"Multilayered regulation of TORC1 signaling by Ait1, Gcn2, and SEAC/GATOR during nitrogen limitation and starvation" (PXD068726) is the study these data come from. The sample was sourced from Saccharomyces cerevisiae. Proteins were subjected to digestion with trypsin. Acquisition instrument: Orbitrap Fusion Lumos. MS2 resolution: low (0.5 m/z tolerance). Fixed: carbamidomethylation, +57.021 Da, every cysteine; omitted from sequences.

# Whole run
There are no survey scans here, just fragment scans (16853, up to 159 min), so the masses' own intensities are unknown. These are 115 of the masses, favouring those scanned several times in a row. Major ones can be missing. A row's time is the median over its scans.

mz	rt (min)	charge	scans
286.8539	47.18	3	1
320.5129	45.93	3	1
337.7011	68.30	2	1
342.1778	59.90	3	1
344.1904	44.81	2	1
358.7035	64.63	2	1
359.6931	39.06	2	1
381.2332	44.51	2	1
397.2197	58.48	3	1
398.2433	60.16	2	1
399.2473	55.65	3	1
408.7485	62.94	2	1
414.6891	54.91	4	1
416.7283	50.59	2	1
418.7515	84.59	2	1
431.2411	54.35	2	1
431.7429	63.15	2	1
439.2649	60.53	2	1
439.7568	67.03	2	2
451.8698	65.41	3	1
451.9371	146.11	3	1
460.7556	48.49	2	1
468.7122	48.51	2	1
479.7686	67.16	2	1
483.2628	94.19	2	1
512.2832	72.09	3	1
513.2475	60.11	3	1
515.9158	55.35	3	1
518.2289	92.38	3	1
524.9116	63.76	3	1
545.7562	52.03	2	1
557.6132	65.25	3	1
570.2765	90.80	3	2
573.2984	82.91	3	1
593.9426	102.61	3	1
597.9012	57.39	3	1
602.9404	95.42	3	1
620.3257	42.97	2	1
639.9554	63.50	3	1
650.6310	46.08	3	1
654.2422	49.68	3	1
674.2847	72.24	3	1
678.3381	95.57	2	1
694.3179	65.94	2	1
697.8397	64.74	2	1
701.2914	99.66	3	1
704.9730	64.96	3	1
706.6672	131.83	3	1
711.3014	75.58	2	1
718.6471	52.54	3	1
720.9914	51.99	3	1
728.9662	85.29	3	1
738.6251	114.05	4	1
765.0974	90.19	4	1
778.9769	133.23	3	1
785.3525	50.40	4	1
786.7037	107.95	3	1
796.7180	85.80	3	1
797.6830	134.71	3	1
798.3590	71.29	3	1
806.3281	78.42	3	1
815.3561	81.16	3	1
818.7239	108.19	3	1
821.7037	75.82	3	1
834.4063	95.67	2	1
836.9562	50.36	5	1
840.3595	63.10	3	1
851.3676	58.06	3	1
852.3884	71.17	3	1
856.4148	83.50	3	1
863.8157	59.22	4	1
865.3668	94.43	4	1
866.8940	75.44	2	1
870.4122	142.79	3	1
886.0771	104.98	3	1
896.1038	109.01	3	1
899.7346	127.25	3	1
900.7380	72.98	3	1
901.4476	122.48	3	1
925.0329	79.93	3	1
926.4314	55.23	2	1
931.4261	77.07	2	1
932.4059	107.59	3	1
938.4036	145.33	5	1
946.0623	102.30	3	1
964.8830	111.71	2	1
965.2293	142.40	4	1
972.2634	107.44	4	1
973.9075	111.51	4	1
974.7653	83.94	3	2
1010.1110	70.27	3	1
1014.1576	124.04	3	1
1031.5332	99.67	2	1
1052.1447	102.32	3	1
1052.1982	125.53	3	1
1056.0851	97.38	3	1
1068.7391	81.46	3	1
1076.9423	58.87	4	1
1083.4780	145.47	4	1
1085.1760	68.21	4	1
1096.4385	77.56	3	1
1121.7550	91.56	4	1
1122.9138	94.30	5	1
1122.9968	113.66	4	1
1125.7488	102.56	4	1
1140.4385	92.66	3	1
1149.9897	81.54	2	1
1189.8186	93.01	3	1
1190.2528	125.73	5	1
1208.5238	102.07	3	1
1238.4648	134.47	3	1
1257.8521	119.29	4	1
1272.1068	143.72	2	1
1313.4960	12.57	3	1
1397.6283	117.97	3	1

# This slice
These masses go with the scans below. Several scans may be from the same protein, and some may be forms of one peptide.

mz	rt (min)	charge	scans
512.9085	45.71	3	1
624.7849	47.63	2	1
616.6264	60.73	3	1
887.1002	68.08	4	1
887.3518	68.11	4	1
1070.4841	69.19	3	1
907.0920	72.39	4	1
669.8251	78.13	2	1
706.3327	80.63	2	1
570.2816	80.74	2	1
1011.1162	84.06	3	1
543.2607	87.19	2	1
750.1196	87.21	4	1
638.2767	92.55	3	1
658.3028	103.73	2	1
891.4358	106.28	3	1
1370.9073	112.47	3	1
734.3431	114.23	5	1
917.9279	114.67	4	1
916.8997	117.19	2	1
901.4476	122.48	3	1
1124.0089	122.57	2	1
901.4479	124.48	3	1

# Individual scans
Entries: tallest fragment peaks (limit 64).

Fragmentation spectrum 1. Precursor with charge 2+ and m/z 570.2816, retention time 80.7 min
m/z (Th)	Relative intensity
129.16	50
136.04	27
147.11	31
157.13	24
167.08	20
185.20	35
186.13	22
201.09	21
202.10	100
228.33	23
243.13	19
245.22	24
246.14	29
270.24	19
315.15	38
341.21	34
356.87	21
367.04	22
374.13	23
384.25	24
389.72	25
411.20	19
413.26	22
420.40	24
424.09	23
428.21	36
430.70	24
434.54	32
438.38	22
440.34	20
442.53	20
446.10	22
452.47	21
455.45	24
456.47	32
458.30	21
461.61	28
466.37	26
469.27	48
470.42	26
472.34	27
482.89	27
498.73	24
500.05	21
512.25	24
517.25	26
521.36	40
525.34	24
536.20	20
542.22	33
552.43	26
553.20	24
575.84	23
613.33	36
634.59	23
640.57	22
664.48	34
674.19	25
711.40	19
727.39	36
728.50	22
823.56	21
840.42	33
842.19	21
Best match: SNLNANLS(+79.97)VK 0.99
Ions assigned:
b2	202.10
y1-H2O	129.16
precursor-H3PO4^2+	521.36
b3	315.15
y4-H3PO4	428.21
y6-H3PO4	613.33
b7 or y7-H3PO4	727.39
y8-H3PO4	840.42
y1	147.11
y2	246.14
y3 or y7^2+	413.26
b4-H2O	411.20
y6	711.40

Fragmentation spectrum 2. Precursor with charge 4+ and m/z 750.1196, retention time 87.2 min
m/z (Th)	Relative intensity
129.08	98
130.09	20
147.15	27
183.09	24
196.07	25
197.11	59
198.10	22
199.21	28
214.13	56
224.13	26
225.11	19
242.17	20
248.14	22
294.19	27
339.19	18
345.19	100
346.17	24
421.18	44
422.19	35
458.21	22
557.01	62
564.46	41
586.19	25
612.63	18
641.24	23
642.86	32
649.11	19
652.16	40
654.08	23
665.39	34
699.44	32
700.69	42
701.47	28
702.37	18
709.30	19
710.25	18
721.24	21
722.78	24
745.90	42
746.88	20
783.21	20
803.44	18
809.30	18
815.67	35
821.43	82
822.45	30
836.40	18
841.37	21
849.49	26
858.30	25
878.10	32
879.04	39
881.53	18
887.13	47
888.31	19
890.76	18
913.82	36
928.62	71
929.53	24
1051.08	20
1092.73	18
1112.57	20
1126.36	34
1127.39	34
Best match: QINT(+79.97)PLQEHVREDDDAKNDLQLPTK 0.99
Ions assigned:
y3	345.19
y1-H2O	129.08
y8	928.62
a2	214.13
b15-H3PO4^2+	887.13
precursor-H2O^4+	745.90
y10^2+	564.46
y19^2+	1126.36
y17^3+	665.39
y6	699.44
y1	147.15
b2-H2O	224.13
y5 or b14^3+	586.19
b7-NH3	858.30
y8 13C	929.53
y4	458.21
y2	248.14
b2	242.17
b3-NH3	339.19
y22^3+	881.53
b18^2+	1092.73

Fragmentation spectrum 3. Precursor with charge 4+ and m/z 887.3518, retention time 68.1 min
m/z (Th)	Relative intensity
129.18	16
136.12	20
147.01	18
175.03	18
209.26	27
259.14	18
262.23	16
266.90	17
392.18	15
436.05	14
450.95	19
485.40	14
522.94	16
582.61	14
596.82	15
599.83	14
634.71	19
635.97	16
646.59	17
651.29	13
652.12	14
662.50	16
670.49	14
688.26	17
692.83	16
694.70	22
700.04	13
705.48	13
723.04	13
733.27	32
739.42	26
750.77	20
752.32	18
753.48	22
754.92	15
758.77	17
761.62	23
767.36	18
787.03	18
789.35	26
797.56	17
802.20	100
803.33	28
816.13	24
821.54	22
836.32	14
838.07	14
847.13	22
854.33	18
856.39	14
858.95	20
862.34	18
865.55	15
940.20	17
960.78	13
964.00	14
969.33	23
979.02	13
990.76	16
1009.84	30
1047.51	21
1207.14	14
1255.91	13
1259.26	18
Best match: not identified

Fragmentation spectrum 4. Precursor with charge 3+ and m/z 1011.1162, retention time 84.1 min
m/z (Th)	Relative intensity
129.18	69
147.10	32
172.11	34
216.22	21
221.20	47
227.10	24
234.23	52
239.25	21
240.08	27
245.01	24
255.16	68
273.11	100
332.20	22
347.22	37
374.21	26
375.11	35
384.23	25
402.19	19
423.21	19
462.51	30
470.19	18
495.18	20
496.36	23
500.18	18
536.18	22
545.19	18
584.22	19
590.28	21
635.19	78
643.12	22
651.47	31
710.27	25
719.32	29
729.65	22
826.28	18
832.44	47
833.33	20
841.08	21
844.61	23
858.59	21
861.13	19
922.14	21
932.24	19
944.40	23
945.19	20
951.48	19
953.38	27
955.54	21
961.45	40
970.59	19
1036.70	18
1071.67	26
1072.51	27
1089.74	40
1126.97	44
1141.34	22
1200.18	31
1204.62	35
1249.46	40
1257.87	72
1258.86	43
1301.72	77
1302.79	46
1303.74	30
Best match: GNTFDEES(+79.97)GQAQKEEPDEKIEQDISK 0.95
Ions assigned:
b3	273.11
y11	1301.72
y22-H3PO4^2+	1257.87
y1-H2O	129.18
b3-H2O	255.16
y2	234.23
y7	832.44
y11 13C	1302.79
y21^2+	1249.46
y9	1089.74
y3	347.22
y10	1204.62
b2	172.11
y1	147.10
y11^2+	651.47
y21-H3PO4^2+	1200.18
y6	719.32
y9-NH3	1072.51
y16^2+	944.40
y14^2+	844.61
y2-H2O	216.22
y5	590.28
y7 13C	833.33
b4-H2O	402.19
y18^2+ or b18^2+	1036.70

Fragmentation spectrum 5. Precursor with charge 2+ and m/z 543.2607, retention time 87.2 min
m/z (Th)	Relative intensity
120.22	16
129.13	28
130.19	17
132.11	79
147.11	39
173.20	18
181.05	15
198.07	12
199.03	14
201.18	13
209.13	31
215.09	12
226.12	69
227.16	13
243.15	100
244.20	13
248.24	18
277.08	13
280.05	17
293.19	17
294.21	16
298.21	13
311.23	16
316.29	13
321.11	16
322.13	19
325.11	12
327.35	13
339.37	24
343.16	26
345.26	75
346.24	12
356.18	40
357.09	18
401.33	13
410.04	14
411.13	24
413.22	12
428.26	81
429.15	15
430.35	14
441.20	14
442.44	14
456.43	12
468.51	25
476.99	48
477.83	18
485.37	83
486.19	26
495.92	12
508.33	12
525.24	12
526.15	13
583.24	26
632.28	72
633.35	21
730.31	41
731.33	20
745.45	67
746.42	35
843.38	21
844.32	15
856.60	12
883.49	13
Best match: NQLFGT(+79.97)PTK 0.99
Ions assigned:
b2	243.15
y5-H3PO4	485.37
y4-H3PO4	428.26
y3	345.26
y6-H3PO4	632.28
b2-NH3	226.12
y7-H3PO4	745.45
y6	730.31
b3	356.18
y1	147.11
y7-H3PO4 13C	746.42
y1-H2O	129.13
y5	583.24
y7	843.38
y6-H3PO4 13C	633.35
y6 13C	731.33
y2	248.24
imm. F	120.22
y4-H3PO4 13C	429.15
y7 13C	844.32
y4	526.15
a2	215.09

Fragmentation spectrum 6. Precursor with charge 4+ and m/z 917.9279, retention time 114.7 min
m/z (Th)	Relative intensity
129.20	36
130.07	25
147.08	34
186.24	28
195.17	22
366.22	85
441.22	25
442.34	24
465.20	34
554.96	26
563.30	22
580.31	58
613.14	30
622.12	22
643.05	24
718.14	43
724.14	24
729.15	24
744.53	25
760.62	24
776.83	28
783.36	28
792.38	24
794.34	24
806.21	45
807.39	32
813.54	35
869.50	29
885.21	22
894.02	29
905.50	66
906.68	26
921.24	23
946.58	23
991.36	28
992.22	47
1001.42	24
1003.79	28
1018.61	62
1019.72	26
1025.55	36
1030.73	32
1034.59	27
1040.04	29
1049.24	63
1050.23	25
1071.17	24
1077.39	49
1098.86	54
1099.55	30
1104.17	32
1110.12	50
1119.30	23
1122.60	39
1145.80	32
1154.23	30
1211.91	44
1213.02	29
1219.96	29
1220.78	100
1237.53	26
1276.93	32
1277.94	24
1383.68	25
Best match: DLHVDPEVLLNEVDENEERQVNEDRHS(+79.97)TEK with an M+1 precursor 0.55; else DLHVDPEVLLNEVDENEERQVNEDRHST(+79.97)EK with an M+1 precursor 0.40
Ions assigned, taking the likeliest candidate:
b3	366.22
b8	905.50
y17-H3PO4^2+	1049.24
b9	1018.61
b5	580.31
b7	806.21
y19^2+	1211.91
y1-H2O	129.20
b4	465.20
y1	147.08
b9 13C	1019.72
b8 13C	906.68
b21^2+	1237.53
b20^3+	792.38

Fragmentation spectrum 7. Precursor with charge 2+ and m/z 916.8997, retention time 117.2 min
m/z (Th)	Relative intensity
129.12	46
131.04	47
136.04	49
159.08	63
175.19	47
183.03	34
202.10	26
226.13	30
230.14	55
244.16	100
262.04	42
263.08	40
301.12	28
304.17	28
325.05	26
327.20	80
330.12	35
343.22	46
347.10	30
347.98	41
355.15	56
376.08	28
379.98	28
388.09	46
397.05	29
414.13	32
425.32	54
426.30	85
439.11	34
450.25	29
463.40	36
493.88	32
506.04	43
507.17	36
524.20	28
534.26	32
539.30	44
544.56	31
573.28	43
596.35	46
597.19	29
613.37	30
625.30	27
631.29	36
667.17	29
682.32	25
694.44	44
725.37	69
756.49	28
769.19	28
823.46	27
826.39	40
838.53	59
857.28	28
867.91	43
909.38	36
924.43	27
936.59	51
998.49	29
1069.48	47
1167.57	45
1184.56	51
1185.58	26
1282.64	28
Best match: SADNYDCALEGIVT(+79.97)PK 0.99
Ions assigned:
y2	244.16
y4-H3PO4	426.30
y3-H3PO4	327.20
y7-H3PO4	725.37
b2	159.08
y8-H3PO4	838.53
y3	425.32
y8	936.59
y11-H3PO4	1184.56
imm. Y	136.04
y10-H3PO4	1069.48
a2	131.04
b4	388.09
y1-H2O	129.12
y6-H3PO4	596.35
y10	1167.57
y6	694.44
y5-H3PO4	539.30
precursor-H3PO4^2+	867.91
b7	826.39
b5-NH3	534.26
y2-H2O	226.13
y4	524.20
y11	1282.64
y7	823.46
y11-H3PO4 13C	1185.58

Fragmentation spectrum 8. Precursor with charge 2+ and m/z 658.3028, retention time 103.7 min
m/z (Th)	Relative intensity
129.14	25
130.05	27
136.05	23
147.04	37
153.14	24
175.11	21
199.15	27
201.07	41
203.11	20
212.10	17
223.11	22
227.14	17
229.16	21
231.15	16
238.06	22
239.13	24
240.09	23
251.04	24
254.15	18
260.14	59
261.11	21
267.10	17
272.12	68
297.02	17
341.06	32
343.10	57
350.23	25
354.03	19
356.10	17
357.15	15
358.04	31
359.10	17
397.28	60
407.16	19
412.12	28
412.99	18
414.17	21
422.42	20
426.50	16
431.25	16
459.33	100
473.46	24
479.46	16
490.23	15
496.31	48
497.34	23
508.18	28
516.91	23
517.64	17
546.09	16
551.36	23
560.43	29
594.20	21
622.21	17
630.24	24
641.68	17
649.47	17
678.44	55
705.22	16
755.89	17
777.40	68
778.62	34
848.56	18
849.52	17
Best match: EMPTYRS(+79.97)VPR 0.55; else EMPT(+79.97)YRSVPR 0.40
Ions assigned, taking the likeliest candidate:
b4	459.33
y2	272.12
b3	358.04
imm. Y	136.05
y1	175.11
y2-H2O	254.15
b5	622.21
precursor-H2O^2+	649.47
a4	431.25

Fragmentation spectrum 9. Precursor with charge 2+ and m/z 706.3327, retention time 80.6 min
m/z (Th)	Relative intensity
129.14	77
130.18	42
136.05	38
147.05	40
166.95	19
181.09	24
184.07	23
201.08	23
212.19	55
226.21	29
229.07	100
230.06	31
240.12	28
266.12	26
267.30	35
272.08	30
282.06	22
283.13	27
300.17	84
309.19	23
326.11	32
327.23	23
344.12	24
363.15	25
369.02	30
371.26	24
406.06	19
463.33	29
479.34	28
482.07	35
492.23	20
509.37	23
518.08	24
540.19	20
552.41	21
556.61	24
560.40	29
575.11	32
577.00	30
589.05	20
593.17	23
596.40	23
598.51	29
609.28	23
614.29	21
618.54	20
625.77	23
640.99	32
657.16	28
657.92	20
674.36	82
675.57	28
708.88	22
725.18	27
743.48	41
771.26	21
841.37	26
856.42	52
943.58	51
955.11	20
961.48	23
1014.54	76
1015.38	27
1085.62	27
Best match: NNAASIS(+79.97)PTLSEK 0.98
Ions assigned:
b2	229.07
b3	300.17
y6	674.36
y1-H2O	129.14
y10-H3PO4	1014.54
y8-H3PO4	856.42
y9-H3PO4	943.58
y7-H3PO4	743.48
y1	147.05
a3	272.08
y11-H3PO4	1085.62
y10-H3PO4 13C	1015.38
b3-NH3	283.13
y7	841.37
y3	363.15
b4	371.26
a2	201.08
b3-H2O	282.06

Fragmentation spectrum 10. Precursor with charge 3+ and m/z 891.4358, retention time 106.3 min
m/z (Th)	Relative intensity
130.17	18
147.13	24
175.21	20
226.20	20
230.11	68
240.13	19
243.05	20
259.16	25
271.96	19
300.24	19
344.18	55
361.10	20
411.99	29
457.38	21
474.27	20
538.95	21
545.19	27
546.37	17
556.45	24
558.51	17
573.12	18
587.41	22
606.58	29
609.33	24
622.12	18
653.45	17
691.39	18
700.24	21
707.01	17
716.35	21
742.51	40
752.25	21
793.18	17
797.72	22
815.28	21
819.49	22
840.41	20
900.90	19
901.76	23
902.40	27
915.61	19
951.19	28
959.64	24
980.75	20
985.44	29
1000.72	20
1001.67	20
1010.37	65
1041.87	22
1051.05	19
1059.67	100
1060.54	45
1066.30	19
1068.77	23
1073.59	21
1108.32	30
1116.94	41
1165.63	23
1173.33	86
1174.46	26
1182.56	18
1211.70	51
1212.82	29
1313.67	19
Best match: TQNIVTDNRHDS(+79.97)PEAVVEIIGER 0.99
Ions assigned:
y21-H3PO4^2+	1173.33
b2	230.11
y18-H3PO4^2+	1010.37
b3	344.18
y11	1211.70
y11 13C	1212.82
y11^2+	606.58
y9	985.44
y16^2+	951.19
y17-H3PO4^2+	959.64
b5	556.45
y5	587.41
y6	716.35
y1	175.21
y4	474.27
y3	361.10
b19-H3PO4^2+	1051.05

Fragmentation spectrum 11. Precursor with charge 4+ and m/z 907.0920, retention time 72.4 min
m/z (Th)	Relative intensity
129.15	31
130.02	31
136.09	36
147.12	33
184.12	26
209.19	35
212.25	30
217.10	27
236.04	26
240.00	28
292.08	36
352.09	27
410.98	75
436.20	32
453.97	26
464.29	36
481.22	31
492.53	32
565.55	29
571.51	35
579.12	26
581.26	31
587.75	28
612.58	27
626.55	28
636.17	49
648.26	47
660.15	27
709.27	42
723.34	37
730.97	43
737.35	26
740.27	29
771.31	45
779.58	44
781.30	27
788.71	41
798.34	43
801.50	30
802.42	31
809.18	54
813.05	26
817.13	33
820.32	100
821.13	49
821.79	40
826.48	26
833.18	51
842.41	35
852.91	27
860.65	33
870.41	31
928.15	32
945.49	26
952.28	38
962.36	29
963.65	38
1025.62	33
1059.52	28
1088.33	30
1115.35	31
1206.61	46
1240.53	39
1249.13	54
Best match: HVDELDHDEAT(+79.97)EEHENNDS(+79.97)DNSLPSGDDSSR 0.35; else HVDELDHDEATEEHENNDS(+79.97)DNS(+79.97)LPSGDDSSR 0.30; else HVDELDHDEAT(+79.97)EEHENNDSDNS(+79.97)LPSGDDSSR 0.25
Ions assigned, taking the likeliest candidate:
y8	820.32
y8 13C	821.13
y6	636.17
b6	709.27
y7	723.34
y4	464.29
a2	209.19
b10^2+	581.26
b4	481.22
b3	352.09
y5	579.12
b18^3+	737.35

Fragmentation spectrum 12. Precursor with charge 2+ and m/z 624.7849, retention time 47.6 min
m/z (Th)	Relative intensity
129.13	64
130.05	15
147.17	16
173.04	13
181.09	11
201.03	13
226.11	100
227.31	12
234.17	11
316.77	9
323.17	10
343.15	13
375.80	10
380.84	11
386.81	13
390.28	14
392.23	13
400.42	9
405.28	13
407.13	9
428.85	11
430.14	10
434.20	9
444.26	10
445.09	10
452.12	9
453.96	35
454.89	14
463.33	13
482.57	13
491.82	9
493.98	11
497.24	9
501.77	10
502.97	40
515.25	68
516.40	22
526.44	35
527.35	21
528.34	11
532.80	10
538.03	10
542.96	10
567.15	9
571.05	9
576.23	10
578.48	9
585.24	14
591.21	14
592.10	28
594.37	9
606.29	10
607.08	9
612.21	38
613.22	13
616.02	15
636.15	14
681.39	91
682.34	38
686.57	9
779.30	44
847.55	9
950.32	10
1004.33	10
Best match: EDPKPS(+79.97)PPSSK 0.95
Ions assigned:
y7-H3PO4	681.39
y5	515.25
y1-H2O	129.13
y7	779.30
y9^2+ or b10-H3PO4^2+	502.97
y5 13C	516.40
y1	147.17
precursor-H2O^2+	616.02
y7^2+	390.28
y2	234.17
y9 or b10-H3PO4	1004.33
b4-H2O	452.12
y5-H2O	497.24
b5	567.15

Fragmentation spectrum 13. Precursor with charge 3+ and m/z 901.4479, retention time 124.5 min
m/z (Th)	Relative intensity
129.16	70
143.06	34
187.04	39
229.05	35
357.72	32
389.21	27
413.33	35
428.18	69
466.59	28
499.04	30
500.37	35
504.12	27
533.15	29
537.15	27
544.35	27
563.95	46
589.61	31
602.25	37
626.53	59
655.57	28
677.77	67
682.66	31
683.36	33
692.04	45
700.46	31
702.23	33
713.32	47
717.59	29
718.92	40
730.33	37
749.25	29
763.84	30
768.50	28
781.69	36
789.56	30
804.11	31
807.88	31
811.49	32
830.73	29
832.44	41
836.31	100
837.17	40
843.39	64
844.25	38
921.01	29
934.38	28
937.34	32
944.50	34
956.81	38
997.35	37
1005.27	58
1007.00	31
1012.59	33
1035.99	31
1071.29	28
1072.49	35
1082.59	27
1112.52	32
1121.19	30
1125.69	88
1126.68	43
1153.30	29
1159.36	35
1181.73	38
Best match: KQDTEQIIDAAS(+79.97)VLS(+79.97)TESPLLRK 0.30; else KQDTEQIIDAAS(+79.97)VLSTES(+79.97)PLLRK 0.25; else KQDTEQIIDAAS(+79.97)VLST(+79.97)ESPLLRK 0.20; else KQDTEQIIDAASVLST(+79.97)ES(+79.97)PLLRK 0.05; else something else 0.20
Ions assigned, taking the likeliest candidate:
y10-H3PO4	1125.69
b2^2+ or y1-H2O	129.16
b7	843.39
y5	626.53
y6	713.32
y10-H3PO4 13C	1126.68
b7 13C	844.25
b5	602.25
b6	730.33
a2	229.05
y9-H3PO4	1012.59
b9	1071.29

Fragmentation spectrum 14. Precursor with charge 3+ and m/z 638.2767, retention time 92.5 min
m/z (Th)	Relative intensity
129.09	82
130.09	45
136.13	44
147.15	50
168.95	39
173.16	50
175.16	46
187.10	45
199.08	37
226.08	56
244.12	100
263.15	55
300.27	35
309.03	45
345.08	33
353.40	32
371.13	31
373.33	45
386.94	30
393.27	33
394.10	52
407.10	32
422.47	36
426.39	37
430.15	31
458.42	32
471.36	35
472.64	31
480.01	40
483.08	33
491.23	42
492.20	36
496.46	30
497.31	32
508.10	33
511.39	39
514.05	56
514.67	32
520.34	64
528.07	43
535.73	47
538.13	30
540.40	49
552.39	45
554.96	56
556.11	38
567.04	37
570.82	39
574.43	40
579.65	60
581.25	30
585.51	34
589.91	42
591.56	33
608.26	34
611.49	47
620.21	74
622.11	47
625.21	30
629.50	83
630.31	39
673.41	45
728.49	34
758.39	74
Best match: ENTLS(+79.97)SS(+79.97)YLEEQKPK 0.35; else ENTLSS(+79.97)S(+79.97)YLEEQKPK 0.15; else ENT(+79.97)LSSS(+79.97)YLEEQKPK 0.15; else ENTLS(+79.97)S(+79.97)SYLEEQKPK 0.10; else something else 0.25
Ions assigned, taking the likeliest candidate:
b2 or y2	244.12
y5	629.50
y1-H2O	129.09
y6	758.39
y1	147.15
imm. Y	136.13
y5 13C	630.31
y11^2+	728.49
b3	345.08
b5	625.21

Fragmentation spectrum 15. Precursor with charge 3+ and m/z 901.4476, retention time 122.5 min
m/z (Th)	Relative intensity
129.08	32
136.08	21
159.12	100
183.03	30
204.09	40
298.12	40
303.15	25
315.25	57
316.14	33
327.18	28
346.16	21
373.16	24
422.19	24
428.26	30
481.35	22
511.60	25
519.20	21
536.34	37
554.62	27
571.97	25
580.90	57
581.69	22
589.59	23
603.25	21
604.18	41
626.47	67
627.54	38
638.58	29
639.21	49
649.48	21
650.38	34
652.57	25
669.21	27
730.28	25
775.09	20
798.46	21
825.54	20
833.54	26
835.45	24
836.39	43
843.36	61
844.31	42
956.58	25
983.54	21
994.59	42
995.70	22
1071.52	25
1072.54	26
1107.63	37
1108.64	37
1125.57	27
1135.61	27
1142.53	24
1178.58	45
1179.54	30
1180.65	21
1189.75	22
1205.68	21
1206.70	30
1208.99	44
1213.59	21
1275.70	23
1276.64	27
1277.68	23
Best match: KQDTEQIIDAASVLST(+79.97)ES(+79.97)PLLRK 0.50; else KQDTEQIIDAASVLS(+79.97)TES(+79.97)PLLRK 0.45
Ions assigned, taking the likeliest candidate:
y5	626.47
b7	843.36
b7 13C	844.31
b9^2+	536.34
y1-H2O or b2^2+	129.08
b10-NH3	1125.57
b8	956.58
b6	730.28
y2	303.15
b10^2+	571.97
b9	1071.52
b10	1142.53
b7^2+	422.19
y10-H3PO4	1205.68
b11	1213.59

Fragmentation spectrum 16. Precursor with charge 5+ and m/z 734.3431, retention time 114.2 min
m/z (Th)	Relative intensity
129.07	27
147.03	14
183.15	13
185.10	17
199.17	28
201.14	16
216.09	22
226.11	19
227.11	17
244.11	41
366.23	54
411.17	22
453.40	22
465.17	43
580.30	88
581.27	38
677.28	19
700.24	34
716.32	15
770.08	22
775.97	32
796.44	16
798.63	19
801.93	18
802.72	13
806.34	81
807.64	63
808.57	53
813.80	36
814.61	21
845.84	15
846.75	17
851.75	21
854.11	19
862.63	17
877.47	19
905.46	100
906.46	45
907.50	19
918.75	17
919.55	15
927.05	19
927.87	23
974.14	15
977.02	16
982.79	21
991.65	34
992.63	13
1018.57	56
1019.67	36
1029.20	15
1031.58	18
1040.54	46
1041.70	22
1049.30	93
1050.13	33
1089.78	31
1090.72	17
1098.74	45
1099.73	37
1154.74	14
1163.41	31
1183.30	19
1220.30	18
Best match: DLHVDPEVLLNEVDENEERQVNEDRHST(+79.97)EK 0.55; else DLHVDPEVLLNEVDENEERQVNEDRHS(+79.97)TEK 0.45
Ions assigned, taking the likeliest candidate:
b8	905.46
b5	580.30
b7	806.34
b9	1018.57
b3	366.23
y16^2+	1040.54
b8 13C	906.46
b4	465.17
b5 13C	581.27
b9 13C	1019.67
y16-H3PO4^2+	991.65
y1-H2O	129.07
b8^2+	453.40
b6	677.28
y15-H3PO4^2+	927.05
a8	877.47
y16-H2O^2+	1031.58
y20-H3PO4^2+	1220.30
a2	201.14
y1	147.03

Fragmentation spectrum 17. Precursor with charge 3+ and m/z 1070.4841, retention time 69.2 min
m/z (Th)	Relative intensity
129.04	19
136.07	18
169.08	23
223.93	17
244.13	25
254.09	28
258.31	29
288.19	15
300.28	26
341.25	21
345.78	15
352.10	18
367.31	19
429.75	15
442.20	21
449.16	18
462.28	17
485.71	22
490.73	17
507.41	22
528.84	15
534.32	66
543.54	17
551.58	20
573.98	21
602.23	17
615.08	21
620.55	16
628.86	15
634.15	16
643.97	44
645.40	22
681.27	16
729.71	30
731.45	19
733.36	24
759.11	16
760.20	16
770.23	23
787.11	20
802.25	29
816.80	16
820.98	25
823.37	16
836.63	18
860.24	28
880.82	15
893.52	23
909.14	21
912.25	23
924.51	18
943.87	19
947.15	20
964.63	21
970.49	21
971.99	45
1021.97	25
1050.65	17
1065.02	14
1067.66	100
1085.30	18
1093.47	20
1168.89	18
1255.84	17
Best match: DTTNTNSGSTSSNNSQPSSSSTPPAASGPVTDR 0.90
Ions assigned:
y11	1067.66
y11^2+	534.32
y20^2+	971.99
y6	643.97
y8	802.25
b9-H2O	860.24
y10^2+	485.71
y10	970.49
y7	731.45
b24^2+	1168.89
y16^2+	759.11

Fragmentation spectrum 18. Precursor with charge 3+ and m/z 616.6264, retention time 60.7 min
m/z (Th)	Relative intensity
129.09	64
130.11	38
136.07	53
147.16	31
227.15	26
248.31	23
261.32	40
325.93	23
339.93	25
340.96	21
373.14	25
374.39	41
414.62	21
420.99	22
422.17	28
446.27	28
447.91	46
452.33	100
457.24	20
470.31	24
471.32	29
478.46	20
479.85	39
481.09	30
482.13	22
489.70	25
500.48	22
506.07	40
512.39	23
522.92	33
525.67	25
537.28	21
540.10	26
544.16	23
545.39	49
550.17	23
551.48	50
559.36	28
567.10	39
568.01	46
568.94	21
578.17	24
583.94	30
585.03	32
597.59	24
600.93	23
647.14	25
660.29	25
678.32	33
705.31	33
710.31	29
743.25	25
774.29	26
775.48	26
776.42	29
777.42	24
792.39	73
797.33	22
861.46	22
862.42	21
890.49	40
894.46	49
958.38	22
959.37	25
Best match: LRLS(+79.97)PENPSNTHM(+15.99)QK 0.99
Ions assigned:
b4-H3PO4	452.33
y1-H2O	129.09
b14^3+	568.01
b7	890.49
y8^2+	479.85
y1	147.16
b6	776.42
y3	422.17
y4	559.36
y6	774.29
b6-H3PO4^2+	339.93
y5	660.29
b4	550.17
y8	958.38
y7	861.46

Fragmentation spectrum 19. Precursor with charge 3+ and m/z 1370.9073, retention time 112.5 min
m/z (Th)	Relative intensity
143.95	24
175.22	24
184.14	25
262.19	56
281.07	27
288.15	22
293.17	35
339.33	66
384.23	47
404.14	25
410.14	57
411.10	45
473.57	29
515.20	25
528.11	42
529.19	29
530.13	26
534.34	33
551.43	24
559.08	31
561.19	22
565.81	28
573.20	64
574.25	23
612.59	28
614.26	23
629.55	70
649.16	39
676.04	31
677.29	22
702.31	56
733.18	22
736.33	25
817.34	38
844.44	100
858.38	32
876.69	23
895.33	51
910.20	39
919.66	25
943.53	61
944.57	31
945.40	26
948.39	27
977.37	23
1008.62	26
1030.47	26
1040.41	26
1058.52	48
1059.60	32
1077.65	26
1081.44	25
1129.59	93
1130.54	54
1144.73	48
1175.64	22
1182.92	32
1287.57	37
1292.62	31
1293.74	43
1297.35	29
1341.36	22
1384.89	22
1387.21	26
Best match: TSQEYEPIQWS(+79.97)DESQTNNDSVNDAYADVNTTHESR 0.30; else TSQEYEPIQWSDESQTNNDS(+79.97)VNDAYADVNTTHESR 0.15; else TS(+79.97)QEYEPIQWSDESQTNNDSVNDAYADVNTTHESR 0.15; else TSQEYEPIQWSDES(+79.97)QTNNDSVNDAYADVNTTHESR 0.10; else something else 0.30
Ions assigned, taking the likeliest candidate:
y7	844.44
y10	1129.59
y8	943.53
y2	262.19
y10 13C	1130.54
y9	1058.52
y4	528.11
b7-H2O	817.34
y9 13C	1059.60
y11	1292.62
y8 13C	944.57
b8	948.39
y1	175.22

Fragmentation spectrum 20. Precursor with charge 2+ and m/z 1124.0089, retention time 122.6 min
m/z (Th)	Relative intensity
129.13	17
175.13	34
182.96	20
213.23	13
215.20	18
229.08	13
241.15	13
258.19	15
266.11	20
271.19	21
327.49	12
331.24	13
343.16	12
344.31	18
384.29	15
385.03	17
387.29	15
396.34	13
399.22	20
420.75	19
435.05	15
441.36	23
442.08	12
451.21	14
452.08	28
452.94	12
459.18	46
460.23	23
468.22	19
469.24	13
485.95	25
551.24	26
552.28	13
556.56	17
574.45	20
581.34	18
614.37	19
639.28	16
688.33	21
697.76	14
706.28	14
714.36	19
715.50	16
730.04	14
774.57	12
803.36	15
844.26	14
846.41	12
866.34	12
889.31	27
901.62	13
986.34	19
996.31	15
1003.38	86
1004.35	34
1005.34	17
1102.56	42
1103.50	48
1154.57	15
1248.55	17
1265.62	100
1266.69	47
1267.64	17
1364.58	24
Best match: S(+79.97)DLTSLGEVYVNSNNDQGVR 0.40; else SDLTS(+79.97)LGEVYVNSNNDQGVR 0.30; else SDLT(+79.97)SLGEVYVNSNNDQGVR 0.25
Ions assigned, taking the likeliest candidate:
y11	1265.62
y9	1003.38
y11 13C	1266.69
y4	459.18
y10	1102.56
y1	175.13
y9 13C	1004.35
y8	889.31
y12	1364.58
y4-H2O	441.36
y6	688.33
b4-H3PO4	399.22
y5	574.45
y9-NH3	986.34
y11-NH3	1248.55
y3	331.24
b3	396.34

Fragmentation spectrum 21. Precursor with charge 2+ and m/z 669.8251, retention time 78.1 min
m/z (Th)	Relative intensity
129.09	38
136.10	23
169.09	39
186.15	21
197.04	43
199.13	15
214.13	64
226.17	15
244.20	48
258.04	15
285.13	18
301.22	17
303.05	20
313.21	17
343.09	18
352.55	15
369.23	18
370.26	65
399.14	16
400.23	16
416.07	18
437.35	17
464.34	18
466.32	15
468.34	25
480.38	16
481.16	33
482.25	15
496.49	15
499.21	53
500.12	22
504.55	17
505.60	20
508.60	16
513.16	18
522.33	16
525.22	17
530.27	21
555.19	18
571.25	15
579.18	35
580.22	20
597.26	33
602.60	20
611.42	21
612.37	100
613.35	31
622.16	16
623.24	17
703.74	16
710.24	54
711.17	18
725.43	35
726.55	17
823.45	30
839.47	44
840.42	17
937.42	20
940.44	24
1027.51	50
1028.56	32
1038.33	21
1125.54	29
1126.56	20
Best match: VNSTNIIEGS(+79.97)PK 0.99
Ions assigned:
y6-H3PO4	612.37
y4-H3PO4	370.26
b2	214.13
y6	710.24
b5-NH3 or y5-H3PO4	499.21
y10-H3PO4	1027.51
y2	244.20
y8-H3PO4	839.47
b2-NH3	197.04
y1-H2O	129.09
y7-H3PO4	725.43
y5	597.26
y10-H3PO4 13C	1028.56
y6-H3PO4 13C	613.35
y7	823.45
y10	1125.54
y4	468.34
b6-H2O or y11-H2O^2+	611.42
a2	186.15
y10 13C	1126.56
y8	937.42
y6 13C	711.17
y3-H3PO4	313.21
y7-H3PO4 13C	726.55
b3	301.22
y8-H3PO4 13C	840.42
y2-H2O	226.17

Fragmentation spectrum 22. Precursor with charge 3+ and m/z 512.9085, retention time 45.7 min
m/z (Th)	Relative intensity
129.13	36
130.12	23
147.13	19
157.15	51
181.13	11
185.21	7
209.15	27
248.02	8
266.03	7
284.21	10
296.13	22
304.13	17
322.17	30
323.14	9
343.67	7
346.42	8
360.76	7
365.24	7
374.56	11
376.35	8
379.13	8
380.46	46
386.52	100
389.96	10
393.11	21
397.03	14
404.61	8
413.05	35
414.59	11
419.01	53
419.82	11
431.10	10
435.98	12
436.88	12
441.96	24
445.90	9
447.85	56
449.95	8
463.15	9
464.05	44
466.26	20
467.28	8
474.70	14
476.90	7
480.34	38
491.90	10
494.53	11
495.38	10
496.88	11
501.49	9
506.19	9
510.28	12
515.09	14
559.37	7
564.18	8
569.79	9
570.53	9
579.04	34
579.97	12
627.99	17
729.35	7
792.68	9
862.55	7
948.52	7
Best match: AIHASPST(+79.97)KS(+79.97)IHK 0.55; else AIHASPS(+79.97)TKS(+79.97)IHK 0.40
Ions assigned, taking the likeliest candidate:
y11-H3PO4^3+ or b11^3+	419.01
a2	157.15
y1-H2O	129.13
b3	322.17
b4	393.11
y4-H3PO4	466.26
y1	147.13
b3-H2O	304.13
y3	397.03
y2	284.21
y4-H3PO4 13C	467.28
y4	564.18
y3-H2O	379.13
b2	185.21
y2-H2O	266.03
a4	365.24
y7-H3PO4	862.55

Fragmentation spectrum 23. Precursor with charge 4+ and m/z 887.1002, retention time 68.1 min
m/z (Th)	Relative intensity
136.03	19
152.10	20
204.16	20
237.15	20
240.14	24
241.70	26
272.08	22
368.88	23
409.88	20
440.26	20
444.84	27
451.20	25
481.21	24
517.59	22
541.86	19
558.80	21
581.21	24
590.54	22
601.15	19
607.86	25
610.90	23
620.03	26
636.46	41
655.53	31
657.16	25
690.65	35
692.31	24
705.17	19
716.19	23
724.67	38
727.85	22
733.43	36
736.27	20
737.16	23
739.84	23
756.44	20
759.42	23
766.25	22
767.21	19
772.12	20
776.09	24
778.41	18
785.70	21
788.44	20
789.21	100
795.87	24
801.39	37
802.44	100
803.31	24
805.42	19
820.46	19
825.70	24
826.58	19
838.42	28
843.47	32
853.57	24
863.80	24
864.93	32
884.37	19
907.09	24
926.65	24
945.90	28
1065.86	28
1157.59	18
Best match: HVDELDHDEATEEHENNDSDNSLPSGDDS(+79.97)SR 0.25; else HVDELDHDEATEEHENNDSDNSLPSGDDSS(+79.97)R 0.25; else HVDELDHDEATEEHENNDSDNSLPS(+79.97)GDDSSR 0.20; else HVDELDHDEATEEHENNDSDNS(+79.97)LPSGDDSSR 0.15; else something else 0.15
Ions assigned, taking the likeliest candidate:
y8-H3PO4	802.44
y11^2+	607.86
b4	481.21
b10^2+	581.21
y21^3+	795.87
y6	716.19
b19^3+	739.84
y14^2+	766.25
b2	237.15
b20-H2O^2+	1157.59

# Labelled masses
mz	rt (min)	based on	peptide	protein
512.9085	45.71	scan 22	AIHASPST(+79.97)KS(+79.97)IHK (site uncertain)	HSL1
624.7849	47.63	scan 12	EDPKPS(+79.97)PPSSK	BNI4
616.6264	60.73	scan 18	LRLS(+79.97)PENPSNTHM(+15.99)QK	HSL1
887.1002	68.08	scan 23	HVDELDHDEATEEHENNDSDNSLPSGDDS(+79.97)SR (site uncertain)	SSM4
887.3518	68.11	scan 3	unknown	-
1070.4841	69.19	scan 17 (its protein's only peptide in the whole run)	DTTNTNSGSTSSNNSQPSSSSTPPAASGPVTDR	COX23 (rests on one peptide)
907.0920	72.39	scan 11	HVDELDHDEAT(+79.97)EEHENNDS(+79.97)DNSLPSGDDSSR (site uncertain)	SSM4
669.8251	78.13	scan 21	VNSTNIIEGS(+79.97)PK	RAD9
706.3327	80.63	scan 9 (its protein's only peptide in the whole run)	NNAASIS(+79.97)PTLSEK	SAS4 (rests on one peptide)
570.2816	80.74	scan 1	SNLNANLS(+79.97)VK	HSL1
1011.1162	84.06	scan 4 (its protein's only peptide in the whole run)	GNTFDEES(+79.97)GQAQKEEPDEKIEQDISK	YDR090C (rests on one peptide)
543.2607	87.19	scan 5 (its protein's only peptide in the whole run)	NQLFGT(+79.97)PTK	ORC6 (rests on one peptide)
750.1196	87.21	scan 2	QINT(+79.97)PLQEHVREDDDAKNDLQLPTK	BNI4
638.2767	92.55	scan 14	ENTLS(+79.97)SS(+79.97)YLEEQKPK (only a guess)	HSL1, if the peptide is right
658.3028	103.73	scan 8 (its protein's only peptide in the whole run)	EMPTYRS(+79.97)VPR (site uncertain)	YNL144C (rests on one peptide)
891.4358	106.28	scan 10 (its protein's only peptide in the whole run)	TQNIVTDNRHDS(+79.97)PEAVVEIIGER	SLX8 (rests on one peptide)
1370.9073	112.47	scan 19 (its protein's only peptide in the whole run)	TSQEYEPIQWS(+79.97)DESQTNNDSVNDAYADVNTTHESR (only a guess)	SMF2, if the peptide is right (rests on one peptide)
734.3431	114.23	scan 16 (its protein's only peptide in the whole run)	DLHVDPEVLLNEVDENEERQVNEDRHST(+79.97)EK (site uncertain)	FET3 (rests on one peptide)
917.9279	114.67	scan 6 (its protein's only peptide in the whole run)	DLHVDPEVLLNEVDENEERQVNEDRHS(+79.97)TEK with an M+1 precursor (site uncertain)	FET3 (rests on one peptide)
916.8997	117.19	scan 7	SADNYDCALEGIVT(+79.97)PK	RAD9
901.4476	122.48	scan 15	KQDTEQIIDAASVLST(+79.97)ES(+79.97)PLLRK (site uncertain)	BNI4
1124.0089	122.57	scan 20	S(+79.97)DLTSLGEVYVNSNNDQGVR (site uncertain)	BNI4
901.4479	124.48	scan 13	KQDTEQIIDAAS(+79.97)VLS(+79.97)TESPLLRK (only a guess)	BNI4, if the peptide is right

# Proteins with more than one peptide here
- Scans 1, 18 and 22: 3 peptides of Probable serine/threonine-protein kinase HSL1 (HSL1, P34244). These scans cover residues 637-649, 1038-1047 and 1217-1231 of its 1518 residues. Scan 14 may belong here too.
- Scans 2, 12, 15 and 20: 4 peptides of Protein BNI4 (BNI4, P53858). These scans cover residues 242-252, 383-405, 440-464 and 813-832 of its 892 residues. Scan 13 may belong here too.
- Scans 7 and 21: 2 peptides of DNA repair protein RAD9 (RAD9, P14737). These scans cover residues 47-58 and 205-220 of its 1309 residues.